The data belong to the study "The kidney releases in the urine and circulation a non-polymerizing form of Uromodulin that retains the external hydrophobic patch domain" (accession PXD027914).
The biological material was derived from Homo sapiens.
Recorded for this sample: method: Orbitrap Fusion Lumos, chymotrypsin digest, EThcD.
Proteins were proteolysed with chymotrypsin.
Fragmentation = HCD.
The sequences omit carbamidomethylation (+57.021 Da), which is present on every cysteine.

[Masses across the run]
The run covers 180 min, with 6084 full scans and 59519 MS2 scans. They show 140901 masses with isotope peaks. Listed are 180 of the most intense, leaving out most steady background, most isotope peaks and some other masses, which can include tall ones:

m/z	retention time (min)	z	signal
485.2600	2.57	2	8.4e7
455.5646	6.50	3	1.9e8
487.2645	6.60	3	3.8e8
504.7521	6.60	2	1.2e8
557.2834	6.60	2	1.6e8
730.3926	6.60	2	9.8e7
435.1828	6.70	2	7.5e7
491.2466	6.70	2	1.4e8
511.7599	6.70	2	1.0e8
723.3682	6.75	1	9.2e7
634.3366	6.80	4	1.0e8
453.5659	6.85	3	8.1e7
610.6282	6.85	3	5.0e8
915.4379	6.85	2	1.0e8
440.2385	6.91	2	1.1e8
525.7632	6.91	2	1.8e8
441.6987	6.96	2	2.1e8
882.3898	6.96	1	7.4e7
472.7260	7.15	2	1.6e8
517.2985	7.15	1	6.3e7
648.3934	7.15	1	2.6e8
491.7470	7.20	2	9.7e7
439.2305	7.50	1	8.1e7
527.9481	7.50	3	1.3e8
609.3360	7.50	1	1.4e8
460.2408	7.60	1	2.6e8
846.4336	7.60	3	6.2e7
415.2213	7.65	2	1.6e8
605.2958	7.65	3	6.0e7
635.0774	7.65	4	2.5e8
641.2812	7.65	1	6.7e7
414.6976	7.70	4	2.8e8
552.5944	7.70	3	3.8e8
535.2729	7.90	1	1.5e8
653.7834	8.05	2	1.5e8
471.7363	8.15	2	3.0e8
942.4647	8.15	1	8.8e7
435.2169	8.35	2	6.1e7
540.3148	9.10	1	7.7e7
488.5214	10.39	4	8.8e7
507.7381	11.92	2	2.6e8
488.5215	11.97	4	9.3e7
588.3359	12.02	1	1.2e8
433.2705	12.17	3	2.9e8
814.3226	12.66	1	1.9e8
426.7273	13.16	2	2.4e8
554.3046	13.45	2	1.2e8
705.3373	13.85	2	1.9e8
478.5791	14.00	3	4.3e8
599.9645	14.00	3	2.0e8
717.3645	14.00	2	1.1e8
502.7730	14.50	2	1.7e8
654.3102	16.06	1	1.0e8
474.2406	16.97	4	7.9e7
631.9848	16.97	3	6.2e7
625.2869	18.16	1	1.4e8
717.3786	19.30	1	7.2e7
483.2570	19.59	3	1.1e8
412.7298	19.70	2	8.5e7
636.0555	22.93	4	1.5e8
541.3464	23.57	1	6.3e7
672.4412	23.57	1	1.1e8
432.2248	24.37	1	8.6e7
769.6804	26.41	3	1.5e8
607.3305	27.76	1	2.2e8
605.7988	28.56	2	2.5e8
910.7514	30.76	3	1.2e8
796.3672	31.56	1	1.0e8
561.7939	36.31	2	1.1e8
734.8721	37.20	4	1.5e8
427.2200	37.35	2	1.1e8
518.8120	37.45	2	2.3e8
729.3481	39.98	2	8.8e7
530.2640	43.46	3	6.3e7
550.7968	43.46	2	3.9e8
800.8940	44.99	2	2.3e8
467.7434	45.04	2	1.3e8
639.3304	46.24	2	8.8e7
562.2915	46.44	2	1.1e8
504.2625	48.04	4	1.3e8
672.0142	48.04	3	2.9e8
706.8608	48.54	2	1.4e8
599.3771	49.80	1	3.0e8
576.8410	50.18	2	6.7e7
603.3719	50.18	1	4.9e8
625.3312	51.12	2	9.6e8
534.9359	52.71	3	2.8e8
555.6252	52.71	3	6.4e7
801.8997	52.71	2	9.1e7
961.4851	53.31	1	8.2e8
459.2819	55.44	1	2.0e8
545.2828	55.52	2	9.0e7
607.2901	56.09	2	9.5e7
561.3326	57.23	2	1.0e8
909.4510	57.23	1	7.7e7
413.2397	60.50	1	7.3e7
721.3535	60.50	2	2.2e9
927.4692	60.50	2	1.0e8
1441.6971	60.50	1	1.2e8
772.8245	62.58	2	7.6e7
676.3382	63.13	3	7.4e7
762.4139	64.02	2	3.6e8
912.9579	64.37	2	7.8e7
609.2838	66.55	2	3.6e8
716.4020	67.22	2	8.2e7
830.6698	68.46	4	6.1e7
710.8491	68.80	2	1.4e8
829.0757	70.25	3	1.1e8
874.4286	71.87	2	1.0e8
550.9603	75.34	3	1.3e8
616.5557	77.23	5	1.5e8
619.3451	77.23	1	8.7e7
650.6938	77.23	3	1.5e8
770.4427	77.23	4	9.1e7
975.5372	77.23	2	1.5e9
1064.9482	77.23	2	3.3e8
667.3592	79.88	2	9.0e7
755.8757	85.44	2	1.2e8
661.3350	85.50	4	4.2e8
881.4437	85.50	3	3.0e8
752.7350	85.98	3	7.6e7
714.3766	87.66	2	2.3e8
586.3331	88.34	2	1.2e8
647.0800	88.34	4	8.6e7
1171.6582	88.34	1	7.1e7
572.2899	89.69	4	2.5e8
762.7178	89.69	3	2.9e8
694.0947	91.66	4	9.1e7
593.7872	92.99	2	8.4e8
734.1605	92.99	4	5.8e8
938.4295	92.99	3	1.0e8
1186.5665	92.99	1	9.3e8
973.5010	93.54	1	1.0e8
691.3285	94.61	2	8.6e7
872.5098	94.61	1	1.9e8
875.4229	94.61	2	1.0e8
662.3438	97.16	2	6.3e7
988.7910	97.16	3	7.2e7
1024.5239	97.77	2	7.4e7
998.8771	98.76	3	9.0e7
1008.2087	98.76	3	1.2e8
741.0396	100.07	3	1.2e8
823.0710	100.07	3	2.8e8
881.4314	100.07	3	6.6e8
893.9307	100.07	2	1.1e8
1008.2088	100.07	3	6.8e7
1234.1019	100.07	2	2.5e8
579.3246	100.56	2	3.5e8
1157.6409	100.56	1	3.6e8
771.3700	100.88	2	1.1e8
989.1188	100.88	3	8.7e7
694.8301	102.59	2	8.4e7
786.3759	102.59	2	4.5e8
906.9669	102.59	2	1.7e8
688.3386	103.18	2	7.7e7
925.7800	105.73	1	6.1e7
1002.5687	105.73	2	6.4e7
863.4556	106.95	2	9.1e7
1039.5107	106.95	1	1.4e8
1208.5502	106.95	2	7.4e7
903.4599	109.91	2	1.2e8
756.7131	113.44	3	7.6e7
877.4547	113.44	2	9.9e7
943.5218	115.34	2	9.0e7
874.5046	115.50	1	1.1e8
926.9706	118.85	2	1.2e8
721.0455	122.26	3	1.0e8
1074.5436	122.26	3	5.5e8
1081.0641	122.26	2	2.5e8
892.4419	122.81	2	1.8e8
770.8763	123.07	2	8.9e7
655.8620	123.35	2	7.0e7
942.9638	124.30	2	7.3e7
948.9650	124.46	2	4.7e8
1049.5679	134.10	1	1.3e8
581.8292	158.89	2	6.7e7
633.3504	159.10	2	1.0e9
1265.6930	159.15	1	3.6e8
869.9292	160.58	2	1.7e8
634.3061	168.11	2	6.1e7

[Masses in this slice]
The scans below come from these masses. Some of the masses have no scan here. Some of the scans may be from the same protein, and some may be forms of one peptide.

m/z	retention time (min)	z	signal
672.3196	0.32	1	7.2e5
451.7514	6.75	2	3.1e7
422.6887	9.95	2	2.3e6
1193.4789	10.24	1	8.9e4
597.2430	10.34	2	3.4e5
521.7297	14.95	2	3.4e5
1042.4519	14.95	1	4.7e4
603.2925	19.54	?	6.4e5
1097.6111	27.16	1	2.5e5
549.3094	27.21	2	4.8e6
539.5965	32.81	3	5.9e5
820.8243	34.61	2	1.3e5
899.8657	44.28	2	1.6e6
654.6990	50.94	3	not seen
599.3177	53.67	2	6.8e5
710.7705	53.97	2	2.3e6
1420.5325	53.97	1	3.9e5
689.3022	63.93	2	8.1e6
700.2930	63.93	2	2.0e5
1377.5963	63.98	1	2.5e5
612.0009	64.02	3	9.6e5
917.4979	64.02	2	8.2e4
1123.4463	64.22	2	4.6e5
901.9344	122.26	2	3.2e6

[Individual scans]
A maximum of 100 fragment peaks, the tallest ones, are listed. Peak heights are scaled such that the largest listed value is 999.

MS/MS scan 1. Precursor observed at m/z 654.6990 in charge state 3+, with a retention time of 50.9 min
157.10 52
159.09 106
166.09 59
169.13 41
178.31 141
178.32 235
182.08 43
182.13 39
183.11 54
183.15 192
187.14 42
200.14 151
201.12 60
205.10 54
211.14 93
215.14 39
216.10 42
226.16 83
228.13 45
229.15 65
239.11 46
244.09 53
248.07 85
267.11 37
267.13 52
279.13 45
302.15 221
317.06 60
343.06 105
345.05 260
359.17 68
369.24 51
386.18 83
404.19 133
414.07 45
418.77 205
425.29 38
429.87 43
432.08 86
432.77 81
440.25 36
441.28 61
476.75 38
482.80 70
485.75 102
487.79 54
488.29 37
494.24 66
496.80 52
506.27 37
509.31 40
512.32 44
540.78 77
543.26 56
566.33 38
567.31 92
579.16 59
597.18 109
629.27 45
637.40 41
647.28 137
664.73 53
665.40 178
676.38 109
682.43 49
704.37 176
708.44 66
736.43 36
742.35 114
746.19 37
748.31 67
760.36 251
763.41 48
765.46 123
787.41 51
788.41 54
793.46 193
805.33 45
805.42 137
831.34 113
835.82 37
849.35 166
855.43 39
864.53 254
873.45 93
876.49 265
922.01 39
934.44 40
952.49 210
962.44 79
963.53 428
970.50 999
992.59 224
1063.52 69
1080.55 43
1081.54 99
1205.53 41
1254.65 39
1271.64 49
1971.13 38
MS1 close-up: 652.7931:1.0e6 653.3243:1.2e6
Call: KAPKSPVGVQPILNEHTF
Conf.: 99%
From: Haptoglobin-related protein (HPR, P00739)
Peak assignments: 166.09 = y1 | 182.13 = b2-H2O | 183.11 = b2-NH3 | 200.14 = b2 | 267.13 = y2 | 386.18 = y3-H2O | 404.19 = y3 | 425.29 = b4 | 432.77 = b9^2+ | 476.75 = y8-H2O^2+ | 485.75 = y8^2+ | 487.79 = b10-H2O^2+ | 488.29 = b10-NH3^2+ | 494.24 = internal LNEH | 496.80 = b10^2+ | 509.31 = internal PKSPV | 512.32 = b5 | 540.78 = y9-H2O^2+ | 566.33 = internal PKSPVG | 567.31 = internal PILNE | 629.27 = y5-H2O | 647.28 = y5 | 704.37 = internal PILNEH | 708.44 = b7 | 742.35 = y6-H2O | 760.36 = y6 | 765.46 = b8 | 855.43 = y7-H2O | 864.53 = b9 | 873.45 = y7 | 952.49 = y8-H2O | 970.50 = y8 | 992.59 = b10 | 1080.55 = y9-H2O | 1081.54 = y9-NH3 | 1254.65 = y11

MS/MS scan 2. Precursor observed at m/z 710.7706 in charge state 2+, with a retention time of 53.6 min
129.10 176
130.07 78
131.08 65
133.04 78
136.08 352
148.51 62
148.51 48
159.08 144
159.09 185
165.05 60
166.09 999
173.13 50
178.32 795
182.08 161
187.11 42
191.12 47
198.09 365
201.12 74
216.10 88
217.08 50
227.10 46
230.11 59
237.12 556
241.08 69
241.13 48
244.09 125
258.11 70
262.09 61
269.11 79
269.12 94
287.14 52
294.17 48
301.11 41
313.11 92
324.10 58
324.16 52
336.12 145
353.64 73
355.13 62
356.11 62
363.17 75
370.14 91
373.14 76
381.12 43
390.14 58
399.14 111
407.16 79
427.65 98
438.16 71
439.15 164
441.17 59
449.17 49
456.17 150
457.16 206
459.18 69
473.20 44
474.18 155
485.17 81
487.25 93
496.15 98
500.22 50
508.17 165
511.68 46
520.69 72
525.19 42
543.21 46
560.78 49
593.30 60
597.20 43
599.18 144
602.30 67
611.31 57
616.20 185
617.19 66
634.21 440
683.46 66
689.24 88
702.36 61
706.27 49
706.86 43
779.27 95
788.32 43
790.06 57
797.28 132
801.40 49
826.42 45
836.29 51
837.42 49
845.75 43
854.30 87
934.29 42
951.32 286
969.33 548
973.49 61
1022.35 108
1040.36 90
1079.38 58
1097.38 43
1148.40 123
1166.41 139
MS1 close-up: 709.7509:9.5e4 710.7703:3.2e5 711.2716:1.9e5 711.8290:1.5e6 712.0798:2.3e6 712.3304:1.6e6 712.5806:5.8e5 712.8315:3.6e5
Call: QEDTCYGDAGSAF
Conf.: 99%
From: Haptoglobin-related protein (HPR, P00739) (or a close relative)
Peak assignments: 131.08 = internal SA-CO | 133.04 = imm(C(cam)) | 136.08 = imm(Y) | 159.08 = internal SA | 166.09 = y1 | 198.09 = internal AGS-H2O | 216.10 = internal AGS | 217.08 = internal DT | 230.11 = a2 | 237.12 = y2 | 241.08 = b2-NH3 | 244.09 = internal GDA | 258.11 = b2 | 262.09 = internal TC | 287.14 = internal AGSA | 301.11 = internal GDAG | 324.10 = internal CY | 324.16 = y3 | 336.12 = internal YGD | 355.13 = b3-H2O | 356.11 = b3-NH3 | 363.17 = y4-H2O | 373.14 = b3 | 381.12 = internal CYG | 407.16 = internal YGDA | 456.17 = b4-H2O | 457.16 = b4-NH3 | 474.18 = b4 | 496.15 = internal CYGD | 616.20 = b5-H2O | 617.19 = b5-NH3 | 634.21 = b5 | 779.27 = b6-H2O | 797.28 = b6 | 836.29 = b7-H2O | 854.30 = b7 | 951.32 = b8-H2O | 969.33 = b8 | 1022.35 = b9-H2O | 1040.36 = b9 | 1079.38 = b10-H2O | 1097.38 = b10 | 1166.41 = b11-H2O

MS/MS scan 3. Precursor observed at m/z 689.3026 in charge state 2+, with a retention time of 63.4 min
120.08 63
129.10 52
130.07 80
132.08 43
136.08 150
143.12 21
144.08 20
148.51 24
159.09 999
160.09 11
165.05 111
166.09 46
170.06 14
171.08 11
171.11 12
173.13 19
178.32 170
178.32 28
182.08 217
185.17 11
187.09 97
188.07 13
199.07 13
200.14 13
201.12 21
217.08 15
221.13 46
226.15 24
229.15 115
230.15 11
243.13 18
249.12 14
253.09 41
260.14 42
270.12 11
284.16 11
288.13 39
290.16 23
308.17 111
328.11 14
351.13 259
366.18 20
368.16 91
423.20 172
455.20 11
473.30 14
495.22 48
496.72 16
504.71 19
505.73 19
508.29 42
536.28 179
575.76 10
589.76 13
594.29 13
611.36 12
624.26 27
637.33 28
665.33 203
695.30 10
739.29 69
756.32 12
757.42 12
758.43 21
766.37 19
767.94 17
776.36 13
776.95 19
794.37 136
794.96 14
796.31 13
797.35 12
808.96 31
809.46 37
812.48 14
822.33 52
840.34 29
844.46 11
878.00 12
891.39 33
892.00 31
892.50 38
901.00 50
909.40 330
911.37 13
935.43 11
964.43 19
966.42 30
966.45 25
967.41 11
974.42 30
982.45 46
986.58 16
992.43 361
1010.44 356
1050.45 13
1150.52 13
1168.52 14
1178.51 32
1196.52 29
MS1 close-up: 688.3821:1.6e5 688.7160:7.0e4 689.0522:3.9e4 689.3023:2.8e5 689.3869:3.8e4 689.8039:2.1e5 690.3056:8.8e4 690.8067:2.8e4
Call: AVHDLEEDTWY
Conf.: 99%
From: Haptoglobin-related protein (HPR, P00739) (or a close relative)
Peak assignments: 136.08 = imm(Y) | 143.12 = a2 | 159.09 = imm(W) | 171.11 = b2 | 182.08 = y1 | 199.07 = internal DT-H2O | 217.08 = internal DT | 243.13 = internal LE | 253.09 = internal HD | 260.14 = internal TW-CO | 270.12 = internal TW-H2O | 288.13 = internal TW | 290.16 = b3-H2O | 308.17 = b3 | 366.18 = internal HDL | 368.16 = y2 | 423.20 = b4 | 455.20 = b8^2+ | 495.22 = internal HDLE | 496.72 = b9-H2O^2+ | 505.73 = b9^2+ | 508.29 = a5 | 536.28 = b5 | 589.76 = b10-H2O^2+ | 637.33 = a6 | 665.33 = b6 | 766.37 = a7 | 776.36 = b7-H2O | 794.37 = b7 | 891.39 = b8-H2O | 909.40 = b8 | 982.45 = a9 | 992.43 = b9-H2O | 1010.44 = b9 | 1168.52 = a10 | 1178.51 = b10-H2O | 1196.52 = b10

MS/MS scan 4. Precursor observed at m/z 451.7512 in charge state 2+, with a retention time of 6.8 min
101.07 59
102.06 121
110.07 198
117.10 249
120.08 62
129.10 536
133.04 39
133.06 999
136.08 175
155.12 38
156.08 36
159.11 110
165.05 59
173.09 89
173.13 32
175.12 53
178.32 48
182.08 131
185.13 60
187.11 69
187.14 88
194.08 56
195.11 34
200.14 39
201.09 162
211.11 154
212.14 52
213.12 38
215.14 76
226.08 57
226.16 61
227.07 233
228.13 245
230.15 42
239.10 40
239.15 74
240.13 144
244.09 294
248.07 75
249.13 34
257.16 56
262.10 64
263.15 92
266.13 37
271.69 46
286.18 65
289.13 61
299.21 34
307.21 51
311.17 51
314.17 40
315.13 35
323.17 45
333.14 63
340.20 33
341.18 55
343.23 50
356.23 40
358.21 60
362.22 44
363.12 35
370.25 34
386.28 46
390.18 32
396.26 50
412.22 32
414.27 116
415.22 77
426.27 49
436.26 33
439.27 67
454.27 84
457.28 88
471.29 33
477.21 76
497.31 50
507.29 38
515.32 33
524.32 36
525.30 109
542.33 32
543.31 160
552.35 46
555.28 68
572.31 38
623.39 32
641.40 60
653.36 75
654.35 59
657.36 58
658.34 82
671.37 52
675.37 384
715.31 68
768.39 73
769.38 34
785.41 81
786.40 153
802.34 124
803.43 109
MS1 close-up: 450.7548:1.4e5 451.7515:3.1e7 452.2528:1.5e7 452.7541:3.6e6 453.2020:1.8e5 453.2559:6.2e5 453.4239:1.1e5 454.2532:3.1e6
Call: VQKTIAEN
Conf.: 99%
From: Haptoglobin-related protein (HPR, P00739) (or a close relative)
Peak assignments: 101.07 = imm(Q) | 102.06 = imm(E) | 133.06 = y1 | 200.14 = a2 | 211.11 = b2-NH3 | 228.13 = b2 | 244.09 = y2-H2O | 262.10 = y2 | 286.18 = internal TIA | 314.17 = internal IAE | 315.13 = y3-H2O | 333.14 = y3 | 340.20 = internal QKT-H2O | 343.23 = internal KTI | 356.23 = b3 | 358.21 = internal QKT | 414.27 = internal KTIA | 415.22 = internal TIAE | 439.27 = b4-H2O | 457.28 = b4 | 471.29 = internal QKTI | 552.35 = b5-H2O | 623.39 = b6-H2O | 641.40 = b6 | 657.36 = y6-H2O | 658.34 = y6-NH3 | 675.37 = y6 | 785.41 = y7-H2O | 786.40 = y7-NH3 | 803.43 = y7

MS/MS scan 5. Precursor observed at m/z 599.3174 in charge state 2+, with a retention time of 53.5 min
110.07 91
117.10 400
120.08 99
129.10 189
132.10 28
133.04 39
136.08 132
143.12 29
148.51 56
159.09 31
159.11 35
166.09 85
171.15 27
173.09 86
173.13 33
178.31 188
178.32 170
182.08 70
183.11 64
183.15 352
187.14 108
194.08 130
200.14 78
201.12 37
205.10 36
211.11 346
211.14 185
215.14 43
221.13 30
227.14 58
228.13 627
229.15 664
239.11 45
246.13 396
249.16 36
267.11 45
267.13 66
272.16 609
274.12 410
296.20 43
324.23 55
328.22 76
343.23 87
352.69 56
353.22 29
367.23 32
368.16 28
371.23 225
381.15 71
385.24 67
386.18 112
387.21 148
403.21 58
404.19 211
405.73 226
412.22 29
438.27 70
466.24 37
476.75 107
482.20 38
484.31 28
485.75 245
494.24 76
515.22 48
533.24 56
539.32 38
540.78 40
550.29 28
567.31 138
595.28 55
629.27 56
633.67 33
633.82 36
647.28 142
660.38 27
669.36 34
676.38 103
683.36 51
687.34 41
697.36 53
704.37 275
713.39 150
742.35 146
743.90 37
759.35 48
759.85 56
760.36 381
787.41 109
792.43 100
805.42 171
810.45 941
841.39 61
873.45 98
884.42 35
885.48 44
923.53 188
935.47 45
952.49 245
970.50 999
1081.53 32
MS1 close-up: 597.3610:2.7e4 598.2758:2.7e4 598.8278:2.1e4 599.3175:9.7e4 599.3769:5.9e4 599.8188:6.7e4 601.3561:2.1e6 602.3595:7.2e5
Compared with scan 1, the neutral mass is about 764.45 Da lighter. The peaks in common include that scan's y1, y2, y3, y5, y6, y7, y8 and y8^2+. Moved by the same mass: scan 1's b10 to 228.13 (b2 here).
Call: VQPILNEHTF
Conf.: 99%
From: Haptoglobin-related protein (HPR, P00739) (or a close relative)
Peak assignments: 110.07 = imm(H) | 120.08 = imm(F) | 166.09 = y1 | 200.14 = a2 | 211.11 = b2-NH3 | 228.13 = b2 | 267.13 = y2 | 324.23 = internal PIL | 368.16 = internal EHT | 381.15 = internal NEH | 386.18 = y3-H2O | 404.19 = y3 | 438.27 = b4 | 476.75 = y8-H2O^2+ | 482.20 = internal NEHT | 485.75 = y8^2+ | 494.24 = internal LNEH | 515.22 = y4-H2O | 533.24 = y4 | 540.78 = y9-H2O^2+ | 567.31 = internal PILNE | 629.27 = y5-H2O | 647.28 = y5 | 704.37 = internal PILNEH | 742.35 = y6-H2O | 760.36 = y6 | 873.45 = y7 | 952.49 = y8-H2O | 970.50 = y8 | 1081.53 = y9-NH3

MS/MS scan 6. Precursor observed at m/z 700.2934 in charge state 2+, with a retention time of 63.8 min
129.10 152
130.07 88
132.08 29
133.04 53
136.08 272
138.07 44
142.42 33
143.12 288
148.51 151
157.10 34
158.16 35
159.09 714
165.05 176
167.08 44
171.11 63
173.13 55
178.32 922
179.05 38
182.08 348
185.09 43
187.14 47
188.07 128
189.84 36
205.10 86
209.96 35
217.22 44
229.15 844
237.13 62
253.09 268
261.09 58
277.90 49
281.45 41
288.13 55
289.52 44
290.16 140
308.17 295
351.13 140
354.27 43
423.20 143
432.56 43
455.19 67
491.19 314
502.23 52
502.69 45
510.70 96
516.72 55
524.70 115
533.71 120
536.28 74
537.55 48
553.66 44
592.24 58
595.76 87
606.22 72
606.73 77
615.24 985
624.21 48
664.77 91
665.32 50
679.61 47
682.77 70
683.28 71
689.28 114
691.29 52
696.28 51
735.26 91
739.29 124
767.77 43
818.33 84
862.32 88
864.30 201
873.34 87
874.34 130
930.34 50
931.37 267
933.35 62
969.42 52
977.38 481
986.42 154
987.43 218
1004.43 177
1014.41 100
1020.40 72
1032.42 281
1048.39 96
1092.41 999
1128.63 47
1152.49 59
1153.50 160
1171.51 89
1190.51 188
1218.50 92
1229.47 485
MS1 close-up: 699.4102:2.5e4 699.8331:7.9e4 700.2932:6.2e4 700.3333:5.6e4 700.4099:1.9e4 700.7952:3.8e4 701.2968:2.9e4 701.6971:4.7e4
Compared with scan 3, the neutral mass is about 21.98 Da heavier. The peaks in common include scan 3's b2, b3, b4, b5, b6 and y1. Shifted by that mass, divided by the ion's charge: that scan's b8 to 931.37, b9 to 1032.42, b9^2+ to 516.72, b10 to 1218.50.
Call: AVHDLEEDTWY, carrying a sodium ion in place of a proton (+21.982 Da) at an undetermined site
Conf.: 90%
From: Haptoglobin-related protein (HPR, P00739) (or a close relative)
Peak assignments: 136.08 = imm(Y) | 143.12 = a2 | 159.09 = imm(W) | 171.11 = b2 | 182.08 = y1 | 237.13 = internal VH | 253.09 = internal HD | 288.13 = internal TW | 290.16 = b3-H2O | 308.17 = b3 | 423.20 = b4 | 516.72 = b9^2+ | 536.28 = b5 | 606.22 = y4 | 615.24 = y9^2+ | 664.77 = y10^2+ | 665.32 = b6 | 691.29 = precursor-H2O^2+ | 735.26 = y5 | 864.30 = y6 | 931.37 = b8 | 977.38 = y7 | 1004.43 = a9 | 1014.41 = b9-H2O | 1032.42 = b9 | 1092.41 = y8 | 1190.51 = a10 | 1218.50 = b10 | 1229.47 = y9

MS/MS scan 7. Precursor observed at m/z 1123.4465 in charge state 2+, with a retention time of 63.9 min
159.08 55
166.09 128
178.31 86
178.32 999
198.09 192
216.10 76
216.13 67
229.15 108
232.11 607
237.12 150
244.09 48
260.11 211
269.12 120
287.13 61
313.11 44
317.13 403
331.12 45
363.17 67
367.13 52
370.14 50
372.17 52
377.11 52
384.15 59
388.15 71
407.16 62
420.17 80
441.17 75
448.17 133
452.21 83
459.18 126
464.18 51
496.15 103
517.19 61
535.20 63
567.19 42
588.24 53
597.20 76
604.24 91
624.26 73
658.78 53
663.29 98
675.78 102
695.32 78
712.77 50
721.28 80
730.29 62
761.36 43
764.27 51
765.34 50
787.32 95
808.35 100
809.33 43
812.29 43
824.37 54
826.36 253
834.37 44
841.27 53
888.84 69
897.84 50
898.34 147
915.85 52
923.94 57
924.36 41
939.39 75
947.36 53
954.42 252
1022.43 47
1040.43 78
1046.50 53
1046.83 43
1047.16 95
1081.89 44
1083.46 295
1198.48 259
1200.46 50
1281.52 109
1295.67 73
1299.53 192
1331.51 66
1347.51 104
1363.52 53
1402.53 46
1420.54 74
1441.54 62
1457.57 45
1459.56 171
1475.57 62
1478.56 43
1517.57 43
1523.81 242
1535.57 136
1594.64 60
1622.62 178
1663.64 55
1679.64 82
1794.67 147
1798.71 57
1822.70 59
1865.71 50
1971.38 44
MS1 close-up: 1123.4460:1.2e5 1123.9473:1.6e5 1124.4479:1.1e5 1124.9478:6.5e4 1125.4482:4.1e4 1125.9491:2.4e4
Compared with scan 2, the neutral mass is about 825.35 Da heavier. Recurring here: that scan's y1 and y2. Shifted by that mass: scan 2's b2 to 1083.46 (b9 here), b3 to 1198.48 (b10 here), b4 to 1299.53 (b11 here), b5 to 1459.56 (b12 here), b6 to 1622.62 (b13 here).
Call: CVGMSKYQEDTCYGDAGSAF
Conf.: 99%
From: Haptoglobin-related protein (HPR, P00739)
Peak assignments: 159.08 = internal SA | 166.09 = y1 | 198.09 = internal AGS-H2O | 216.10 = internal AGS | 216.13 = internal SK | 232.11 = a2 | 237.12 = y2 | 244.09 = internal GDA | 260.11 = b2 | 287.13 = internal AGSA | 317.13 = b3 | 331.12 = internal DAGS | 363.17 = y4-H2O | 377.11 = internal DTC | 407.16 = internal YGDA | 420.17 = a4 | 448.17 = b4 | 452.21 = y5 | 496.15 = internal CYGD | 517.19 = b5-H2O | 535.20 = b5 | 624.26 = y7 | 663.29 = b6 | 721.28 = b12-H2O^2+ | 730.29 = b12^2+ | 787.32 = y8 | 808.35 = b7-H2O | 809.33 = b7-NH3 | 826.36 = b7 | 888.84 = b15-H2O^2+ | 897.84 = b15^2+ | 924.36 = b16-H2O^2+ | 947.36 = y9 | 954.42 = b8 | 1083.46 = b9 | 1198.48 = b10 | 1281.52 = b11-H2O | 1299.53 = b11 | 1402.53 = y13-H2O | 1420.54 = y13 | 1441.54 = b12-H2O | 1459.56 = b12 | 1594.64 = a13 | 1622.62 = b13 | 1679.64 = b14 | 1794.67 = b15 | 1798.71 = y16 | 1865.71 = b16

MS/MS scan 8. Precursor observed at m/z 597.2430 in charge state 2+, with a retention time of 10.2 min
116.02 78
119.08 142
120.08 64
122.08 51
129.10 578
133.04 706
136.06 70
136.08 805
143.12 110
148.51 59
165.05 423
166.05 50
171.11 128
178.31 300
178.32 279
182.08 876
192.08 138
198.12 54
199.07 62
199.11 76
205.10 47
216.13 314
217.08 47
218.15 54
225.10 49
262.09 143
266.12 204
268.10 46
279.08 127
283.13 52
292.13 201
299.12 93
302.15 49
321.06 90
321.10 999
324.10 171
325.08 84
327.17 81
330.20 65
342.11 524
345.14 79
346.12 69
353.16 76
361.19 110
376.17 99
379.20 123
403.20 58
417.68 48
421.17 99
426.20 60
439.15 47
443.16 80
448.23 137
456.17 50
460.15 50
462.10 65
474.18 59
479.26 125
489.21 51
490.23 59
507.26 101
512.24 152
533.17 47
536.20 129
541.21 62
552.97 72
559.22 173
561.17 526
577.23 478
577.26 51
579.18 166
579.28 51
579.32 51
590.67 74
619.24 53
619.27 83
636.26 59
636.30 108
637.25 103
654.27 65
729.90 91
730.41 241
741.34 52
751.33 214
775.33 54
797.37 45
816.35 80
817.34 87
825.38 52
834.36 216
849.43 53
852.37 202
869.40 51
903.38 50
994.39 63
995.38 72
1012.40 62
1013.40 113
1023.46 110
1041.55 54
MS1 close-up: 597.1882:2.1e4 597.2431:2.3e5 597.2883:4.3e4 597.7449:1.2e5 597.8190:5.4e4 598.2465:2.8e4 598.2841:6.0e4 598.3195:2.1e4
Call: SKYQEDTCY
Conf.: 98%
From: Haptoglobin-related protein (HPR, P00739) (or a close relative)
Peak assignments: 133.04 = imm(C(cam)) | 136.08 = imm(Y) | 182.08 = y1 | 198.12 = b2-H2O | 199.11 = b2-NH3 | 216.13 = b2 | 324.10 = y2-H2O | 342.11 = y2 | 346.12 = internal EDT | 361.19 = b3-H2O | 376.17 = b6^2+ | 379.20 = b3 | 417.68 = b7-H2O^2+ | 421.17 = internal YQE | 443.16 = y3 | 474.18 = internal QEDT | 479.26 = a4 | 490.23 = b4-NH3 | 507.26 = b4 | 536.20 = internal YQED | 619.27 = b5-NH3 | 636.30 = b5 | 751.33 = b6 | 834.36 = b7-H2O | 852.37 = b7 | 994.39 = b8-H2O | 995.38 = b8-NH3 | 1012.40 = b8

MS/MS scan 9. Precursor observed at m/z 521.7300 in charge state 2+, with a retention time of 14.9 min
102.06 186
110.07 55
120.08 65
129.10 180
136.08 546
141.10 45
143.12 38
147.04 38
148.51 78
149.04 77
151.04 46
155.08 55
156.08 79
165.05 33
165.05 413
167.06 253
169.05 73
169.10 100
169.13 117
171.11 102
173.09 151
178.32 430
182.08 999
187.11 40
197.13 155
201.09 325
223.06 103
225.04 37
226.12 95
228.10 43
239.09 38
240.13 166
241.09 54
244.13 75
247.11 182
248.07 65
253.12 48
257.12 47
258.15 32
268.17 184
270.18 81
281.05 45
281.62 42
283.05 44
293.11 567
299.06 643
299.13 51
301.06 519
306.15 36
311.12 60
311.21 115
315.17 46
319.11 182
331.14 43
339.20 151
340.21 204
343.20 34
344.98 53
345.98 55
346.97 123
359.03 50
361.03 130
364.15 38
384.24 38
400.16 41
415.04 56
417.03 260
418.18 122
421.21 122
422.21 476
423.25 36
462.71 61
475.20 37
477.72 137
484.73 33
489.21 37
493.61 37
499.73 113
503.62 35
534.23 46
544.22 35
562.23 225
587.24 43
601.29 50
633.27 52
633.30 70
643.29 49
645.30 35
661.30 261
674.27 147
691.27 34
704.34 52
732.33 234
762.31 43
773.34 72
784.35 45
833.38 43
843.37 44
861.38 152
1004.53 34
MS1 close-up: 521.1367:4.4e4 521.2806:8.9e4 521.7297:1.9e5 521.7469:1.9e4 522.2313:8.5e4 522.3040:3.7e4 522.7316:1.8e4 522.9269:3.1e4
Call: DKSCAVAEY
Conf.: 99%
From: Haptoglobin-related protein (HPR, P00739) (or a close relative)
Peak assignments: 102.06 = imm(E) | 136.08 = imm(Y) | 182.08 = y1 | 226.12 = b2-H2O | 244.13 = b2 | 281.62 = b5^2+ | 293.11 = y2-H2O | 311.12 = y2 | 319.11 = internal SCA | 331.14 = internal CAV | 364.15 = y3-H2O | 418.18 = internal SCAV | 534.23 = a5 | 544.22 = b5-H2O | 562.23 = b5 | 633.30 = a6 | 643.29 = b6-H2O | 661.30 = b6 | 704.34 = a7 | 732.33 = b7 | 833.38 = a8 | 843.37 = b8-H2O | 861.38 = b8

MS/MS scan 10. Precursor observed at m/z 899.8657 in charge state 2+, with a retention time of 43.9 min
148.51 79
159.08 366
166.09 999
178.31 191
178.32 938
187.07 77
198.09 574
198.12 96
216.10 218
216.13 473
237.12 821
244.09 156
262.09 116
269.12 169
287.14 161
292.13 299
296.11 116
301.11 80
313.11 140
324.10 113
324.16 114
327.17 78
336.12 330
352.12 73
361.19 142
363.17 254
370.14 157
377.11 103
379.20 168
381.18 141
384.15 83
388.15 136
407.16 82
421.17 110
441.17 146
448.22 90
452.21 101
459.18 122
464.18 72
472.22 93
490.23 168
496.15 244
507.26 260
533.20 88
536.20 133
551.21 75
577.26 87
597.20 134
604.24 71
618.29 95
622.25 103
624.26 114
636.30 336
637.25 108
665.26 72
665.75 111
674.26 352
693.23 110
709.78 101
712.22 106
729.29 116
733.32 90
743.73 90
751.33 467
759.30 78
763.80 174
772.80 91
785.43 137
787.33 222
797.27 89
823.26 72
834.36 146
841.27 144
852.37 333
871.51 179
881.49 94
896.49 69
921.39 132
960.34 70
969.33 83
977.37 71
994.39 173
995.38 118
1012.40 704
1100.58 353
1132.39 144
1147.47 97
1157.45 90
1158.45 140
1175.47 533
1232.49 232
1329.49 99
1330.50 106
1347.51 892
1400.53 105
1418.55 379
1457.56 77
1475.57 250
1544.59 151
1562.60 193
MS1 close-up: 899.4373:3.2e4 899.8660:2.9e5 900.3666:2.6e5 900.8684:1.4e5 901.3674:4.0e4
Against scan 2, the neutral mass is about 378.19 Da heavier. Shared peaks include scan 2's y1, y2 and y3. Shifted by that mass: scan 2's b2 to 636.30 (b5 here), b3 to 751.33 (b6 here), b4 to 852.37 (b7 here), b5 to 1012.40 (b8 here), b6 to 1175.47 (b9 here).
Call: SKYQEDTCYGDAGSAF
Conf.: 99%
From: Haptoglobin-related protein (HPR, P00739) (or a close relative)
Peak assignments: 159.08 = internal SA | 166.09 = y1 | 187.07 = internal DA | 198.09 = internal AGS-H2O | 198.12 = b2-H2O | 216.10 = internal AGS | 216.13 = b2 | 237.12 = y2 | 244.09 = internal GDA | 262.09 = internal TC | 287.14 = internal AGSA | 292.13 = internal YQ | 296.11 = internal CY-CO | 301.11 = internal GDAG | 324.10 = internal CY | 324.16 = y3 | 336.12 = internal YGD | 361.19 = b3-H2O | 363.17 = y4-H2O | 377.11 = internal DTC | 379.20 = b3 | 381.18 = y4 | 407.16 = internal YGDA | 421.17 = internal YQE | 452.21 = y5 | 490.23 = b4-NH3 | 496.15 = internal CYGD | 507.26 = b4 | 536.20 = internal YQED | 618.29 = b5-H2O | 624.26 = y7 | 636.30 = b5 | 665.26 = b11-H2O^2+ | 665.75 = b11-NH3^2+ | 674.26 = b11^2+ | 709.78 = b12^2+ | 729.29 = b13-H2O^2+ | 733.32 = b6-H2O | 751.33 = b6 | 772.80 = b14-H2O^2+ | 787.33 = y8 | 834.36 = b7-H2O | 852.37 = b7 | 994.39 = b8-H2O | 995.38 = b8-NH3 | 1012.40 = b8 | 1147.47 = a9 | 1157.45 = b9-H2O | 1158.45 = b9-NH3 | 1175.47 = b9 | 1232.49 = b10 | 1330.50 = b11-NH3 | 1347.51 = b11 | 1400.53 = b12-H2O | 1418.55 = b12 | 1457.56 = b13-H2O | 1475.57 = b13 | 1544.59 = b14-H2O | 1562.60 = b14

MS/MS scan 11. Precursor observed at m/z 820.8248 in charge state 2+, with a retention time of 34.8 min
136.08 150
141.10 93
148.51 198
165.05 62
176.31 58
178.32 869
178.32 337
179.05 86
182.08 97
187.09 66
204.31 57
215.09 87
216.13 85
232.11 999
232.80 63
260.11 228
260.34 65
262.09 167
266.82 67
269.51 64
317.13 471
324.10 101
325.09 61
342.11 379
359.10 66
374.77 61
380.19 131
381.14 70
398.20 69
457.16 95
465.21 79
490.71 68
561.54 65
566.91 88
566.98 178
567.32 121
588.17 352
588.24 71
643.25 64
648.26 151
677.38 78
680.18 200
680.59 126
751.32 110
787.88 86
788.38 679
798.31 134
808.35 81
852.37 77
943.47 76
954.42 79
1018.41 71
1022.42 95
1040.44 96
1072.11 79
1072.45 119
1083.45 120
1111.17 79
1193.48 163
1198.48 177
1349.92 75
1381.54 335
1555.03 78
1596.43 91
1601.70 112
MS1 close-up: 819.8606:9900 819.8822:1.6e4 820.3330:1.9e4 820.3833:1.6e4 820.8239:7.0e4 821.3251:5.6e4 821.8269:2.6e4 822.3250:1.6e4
Against scan 8, the neutral mass is about 447.16 Da heavier. The peaks in common include scan 8's y1 and y2. Shifted by that mass: that scan's b4 to 954.42 (b8 here), b5 to 1083.45 (b9 here), b6 to 1198.48 (b10 here).
Call: CVGMSKYQEDTCY
Conf.: 99%
From: Haptoglobin-related protein (HPR, P00739)
Peak assignments: 136.08 = imm(Y) | 182.08 = y1 | 232.11 = a2 | 260.11 = b2 | 317.13 = b3 | 324.10 = y2-H2O | 342.11 = y2 | 588.24 = y9-H2O^2+ | 808.35 = b7-H2O | 954.42 = b8 | 1083.45 = b9 | 1193.48 = y9 | 1198.48 = b10 | 1381.54 = y11

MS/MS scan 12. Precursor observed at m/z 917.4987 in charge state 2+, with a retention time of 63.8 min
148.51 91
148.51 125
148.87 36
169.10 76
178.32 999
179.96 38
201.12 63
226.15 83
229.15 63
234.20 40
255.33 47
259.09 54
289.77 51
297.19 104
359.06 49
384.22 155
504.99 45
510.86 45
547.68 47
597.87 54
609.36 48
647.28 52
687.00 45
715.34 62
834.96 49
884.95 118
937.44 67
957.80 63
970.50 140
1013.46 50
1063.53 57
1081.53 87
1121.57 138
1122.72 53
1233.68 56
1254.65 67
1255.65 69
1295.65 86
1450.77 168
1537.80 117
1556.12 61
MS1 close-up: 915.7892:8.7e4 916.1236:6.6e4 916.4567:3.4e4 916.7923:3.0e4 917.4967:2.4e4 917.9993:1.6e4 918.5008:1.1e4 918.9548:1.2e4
Against scan 1, this peptide measures about 128.09 Da lighter. Recurring here: that scan's y5, y8 and y11. Moved by the same mass: that scan's b4 to 297.19 (b3 here), b5 to 384.22 (b4 here).
Call: APKSPVGVQPILNEHTF
Conf.: 90%
From: Haptoglobin-related protein (HPR, P00739)
Peak assignments: 169.10 = b2 | 297.19 = b3 | 384.22 = b4 | 647.28 = y5 | 834.96 = b16^2+ | 970.50 = y8 | 1081.53 = y9-NH3 | 1254.65 = y11 | 1255.65 = y11 13C | 1450.77 = y13 | 1537.80 = y14

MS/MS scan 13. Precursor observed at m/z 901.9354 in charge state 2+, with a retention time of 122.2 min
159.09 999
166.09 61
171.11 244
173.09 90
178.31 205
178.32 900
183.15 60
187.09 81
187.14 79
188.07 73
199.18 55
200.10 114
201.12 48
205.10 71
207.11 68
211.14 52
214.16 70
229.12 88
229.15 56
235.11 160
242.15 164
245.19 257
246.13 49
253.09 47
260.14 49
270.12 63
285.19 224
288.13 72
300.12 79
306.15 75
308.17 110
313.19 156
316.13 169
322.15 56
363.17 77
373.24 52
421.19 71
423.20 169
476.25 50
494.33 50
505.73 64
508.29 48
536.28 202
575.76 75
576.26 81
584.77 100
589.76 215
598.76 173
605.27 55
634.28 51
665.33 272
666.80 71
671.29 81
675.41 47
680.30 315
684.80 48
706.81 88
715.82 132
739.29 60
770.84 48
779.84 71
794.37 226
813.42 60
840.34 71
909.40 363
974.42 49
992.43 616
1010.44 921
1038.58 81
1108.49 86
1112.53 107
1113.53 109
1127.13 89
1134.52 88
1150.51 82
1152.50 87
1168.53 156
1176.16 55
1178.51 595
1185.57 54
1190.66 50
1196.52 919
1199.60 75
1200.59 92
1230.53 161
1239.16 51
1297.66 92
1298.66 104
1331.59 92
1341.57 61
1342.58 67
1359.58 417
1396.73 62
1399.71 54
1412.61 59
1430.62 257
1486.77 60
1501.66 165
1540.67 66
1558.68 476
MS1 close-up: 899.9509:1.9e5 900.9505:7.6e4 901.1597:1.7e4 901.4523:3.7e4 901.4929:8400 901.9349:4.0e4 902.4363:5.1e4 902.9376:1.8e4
Relative to scan 3, this peptide measures about 425.27 Da heavier. Recurring here: that scan's b4, b5, b6, b7, b8, b9, b9^2+ and b10.
Call: AVHDLEEDTWYAAGIL
Conf.: 99%
From: Haptoglobin-related protein (HPR, P00739)
Peak assignments: 159.09 = imm(W) | 171.11 = b2 | 200.10 = internal AAG | 201.12 = internal DL-CO | 207.11 = internal YA-CO | 229.12 = internal DL | 235.11 = internal YA | 242.15 = internal AGI | 245.19 = y2 | 253.09 = internal HD | 260.14 = internal TW-CO | 270.12 = internal TW-H2O | 288.13 = internal TW | 306.15 = internal YAA | 308.17 = b3 | 313.19 = internal AAGI | 363.17 = internal YAAG | 373.24 = y4 | 421.19 = internal WYA | 423.20 = b4 | 505.73 = b9^2+ | 508.29 = a5 | 536.28 = b5 | 589.76 = b10-H2O^2+ | 598.76 = b10^2+ | 665.33 = b6 | 671.29 = b11-H2O^2+ | 680.30 = b11^2+ | 706.81 = b12-H2O^2+ | 715.82 = b12^2+ | 770.84 = b14-H2O^2+ | 779.84 = b14^2+ | 794.37 = b7 | 909.40 = b8 | 992.43 = b9-H2O | 1010.44 = b9 | 1168.53 = a10 | 1178.51 = b10-H2O | 1196.52 = b10 | 1331.59 = a11 | 1341.57 = b11-H2O | 1342.58 = b11-H2O 13C | 1359.58 = b11 | 1412.61 = b12-H2O | 1430.62 = b12 | 1501.66 = b13 | 1540.67 = b14-H2O | 1558.68 = b14

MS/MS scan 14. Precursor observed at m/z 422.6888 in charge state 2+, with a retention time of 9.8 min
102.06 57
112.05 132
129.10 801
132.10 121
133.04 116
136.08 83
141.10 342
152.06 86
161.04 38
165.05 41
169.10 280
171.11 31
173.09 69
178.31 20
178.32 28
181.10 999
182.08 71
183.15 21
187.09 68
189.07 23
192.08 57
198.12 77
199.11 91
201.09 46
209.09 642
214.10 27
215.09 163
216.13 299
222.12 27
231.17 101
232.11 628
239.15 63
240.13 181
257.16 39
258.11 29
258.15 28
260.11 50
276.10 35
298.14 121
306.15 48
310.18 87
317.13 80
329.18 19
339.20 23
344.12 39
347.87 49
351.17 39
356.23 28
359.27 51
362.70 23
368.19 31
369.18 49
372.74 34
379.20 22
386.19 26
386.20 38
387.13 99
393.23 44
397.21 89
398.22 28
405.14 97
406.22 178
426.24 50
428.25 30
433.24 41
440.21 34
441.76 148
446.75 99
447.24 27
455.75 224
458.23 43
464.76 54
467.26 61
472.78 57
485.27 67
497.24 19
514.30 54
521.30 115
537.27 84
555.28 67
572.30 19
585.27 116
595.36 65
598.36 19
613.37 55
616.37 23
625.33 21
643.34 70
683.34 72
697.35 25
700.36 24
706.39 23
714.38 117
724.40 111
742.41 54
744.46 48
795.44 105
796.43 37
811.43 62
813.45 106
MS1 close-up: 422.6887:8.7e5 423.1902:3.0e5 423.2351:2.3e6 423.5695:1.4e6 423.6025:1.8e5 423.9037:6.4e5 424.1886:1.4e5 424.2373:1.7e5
Against scan 11, the neutral mass is about 796.27 Da lighter. The peaks in common include that scan's b2, b3 and y1. Shifted by that mass: scan 11's y9 to 397.21 (y3 here), y11 to 585.27 (y5 here).
Call: CVGMSKY
Conf.: 75%
Other contenders: other (prob. 25%)
From: Haptoglobin-related protein (HPR, P00739), if the peptide is right
Peak assignments: 133.04 = a1 | 136.08 = imm(Y) | 182.08 = y1 | 232.11 = a2 | 260.11 = b2 | 310.18 = y2 | 317.13 = b3 | 379.20 = y3-H2O | 397.21 = y3 | 585.27 = y5

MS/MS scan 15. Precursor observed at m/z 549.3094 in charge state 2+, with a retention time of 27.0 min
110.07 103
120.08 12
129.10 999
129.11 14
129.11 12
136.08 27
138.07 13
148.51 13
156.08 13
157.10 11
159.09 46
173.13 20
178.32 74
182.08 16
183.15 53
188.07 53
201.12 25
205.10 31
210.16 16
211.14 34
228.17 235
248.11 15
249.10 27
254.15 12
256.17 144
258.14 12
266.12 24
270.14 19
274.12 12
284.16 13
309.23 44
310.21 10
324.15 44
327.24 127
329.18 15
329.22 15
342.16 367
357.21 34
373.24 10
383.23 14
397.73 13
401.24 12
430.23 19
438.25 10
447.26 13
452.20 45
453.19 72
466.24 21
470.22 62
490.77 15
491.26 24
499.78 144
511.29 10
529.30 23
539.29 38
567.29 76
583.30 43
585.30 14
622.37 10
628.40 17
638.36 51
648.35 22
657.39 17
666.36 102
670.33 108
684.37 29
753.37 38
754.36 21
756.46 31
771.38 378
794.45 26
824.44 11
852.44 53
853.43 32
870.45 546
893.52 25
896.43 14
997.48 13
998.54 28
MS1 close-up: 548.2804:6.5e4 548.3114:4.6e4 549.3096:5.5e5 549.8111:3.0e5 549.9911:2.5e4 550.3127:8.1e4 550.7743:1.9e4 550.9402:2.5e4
Call: VKVTSIQHW
Conf.: 99%
From: Haptoglobin-related protein (HPR, P00739)
Peak assignments: 110.07 = imm(H) | 159.09 = imm(W) | 173.13 = internal VT-CO | 201.12 = internal VT | 205.10 = y1 | 210.16 = b2-H2O | 211.14 = b2-NH3 | 228.17 = b2 | 266.12 = internal QH | 309.23 = b3-H2O | 310.21 = b3-NH3 | 324.15 = y2-H2O | 327.24 = b3 | 329.18 = internal SIQ | 329.22 = internal KVT | 342.16 = y2 | 401.24 = internal VTSI | 430.23 = internal TSIQ | 447.26 = b8^2+ | 452.20 = y3-H2O | 453.19 = y3-NH3 | 466.24 = internal SIQH | 470.22 = y3 | 490.77 = y8-H2O^2+ | 491.26 = y8-NH3^2+ | 499.78 = y8^2+ | 583.30 = y4 | 628.40 = b6 | 670.33 = y5 | 753.37 = y6-H2O | 754.36 = y6-NH3 | 756.46 = b7 | 771.38 = y6 | 852.44 = y7-H2O | 853.43 = y7-NH3 | 870.45 = y7 | 893.52 = b8 | 998.54 = y8

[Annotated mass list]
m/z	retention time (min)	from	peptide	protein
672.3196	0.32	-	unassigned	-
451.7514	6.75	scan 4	VQKTIAEN	HPR (or a close relative)
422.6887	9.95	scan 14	CVGMSKY (uncertain)	HPR, if the peptide is right
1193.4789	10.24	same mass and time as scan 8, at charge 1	SKYQEDTCY	HPR (or a close relative)
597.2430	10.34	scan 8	SKYQEDTCY	HPR (or a close relative)
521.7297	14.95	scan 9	DKSCAVAEY	HPR (or a close relative)
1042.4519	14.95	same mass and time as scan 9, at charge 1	DKSCAVAEY	HPR (or a close relative)
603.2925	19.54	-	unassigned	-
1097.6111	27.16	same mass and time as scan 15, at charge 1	VKVTSIQHW	HPR
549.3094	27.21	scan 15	VKVTSIQHW	HPR
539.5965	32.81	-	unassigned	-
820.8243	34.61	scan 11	CVGMSKYQEDTCY	HPR
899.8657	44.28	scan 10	SKYQEDTCYGDAGSAF	HPR (or a close relative)
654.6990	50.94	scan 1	KAPKSPVGVQPILNEHTF	HPR
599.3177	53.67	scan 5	VQPILNEHTF	HPR (or a close relative)
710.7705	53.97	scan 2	QEDTCYGDAGSAF	HPR (or a close relative)
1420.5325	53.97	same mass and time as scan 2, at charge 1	QEDTCYGDAGSAF	HPR (or a close relative)
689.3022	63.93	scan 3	AVHDLEEDTWY	HPR (or a close relative)
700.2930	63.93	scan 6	AVHDLEEDTWY + a sodium ion in place of a proton (+21.982 Da) (site open)	HPR (or a close relative)
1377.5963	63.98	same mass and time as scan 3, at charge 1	AVHDLEEDTWY	HPR (or a close relative)
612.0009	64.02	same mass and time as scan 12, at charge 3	APKSPVGVQPILNEHTF	HPR
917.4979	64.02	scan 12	APKSPVGVQPILNEHTF	HPR
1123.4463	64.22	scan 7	CVGMSKYQEDTCYGDAGSAF	HPR
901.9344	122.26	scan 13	AVHDLEEDTWYAAGIL	HPR

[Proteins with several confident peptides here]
- Scans 1, 2, 3, 4, 5, 6, 7, 8, 9, 10, 11, 12, 13 and 15: 13 peptides of Haptoglobin-related protein (HPR, P00739). These scans cover residues 264-317, 320-328 and 332-348 of its 348 residues. 7 of the peptides could also come from a close relative. Scan 14 may belong here too.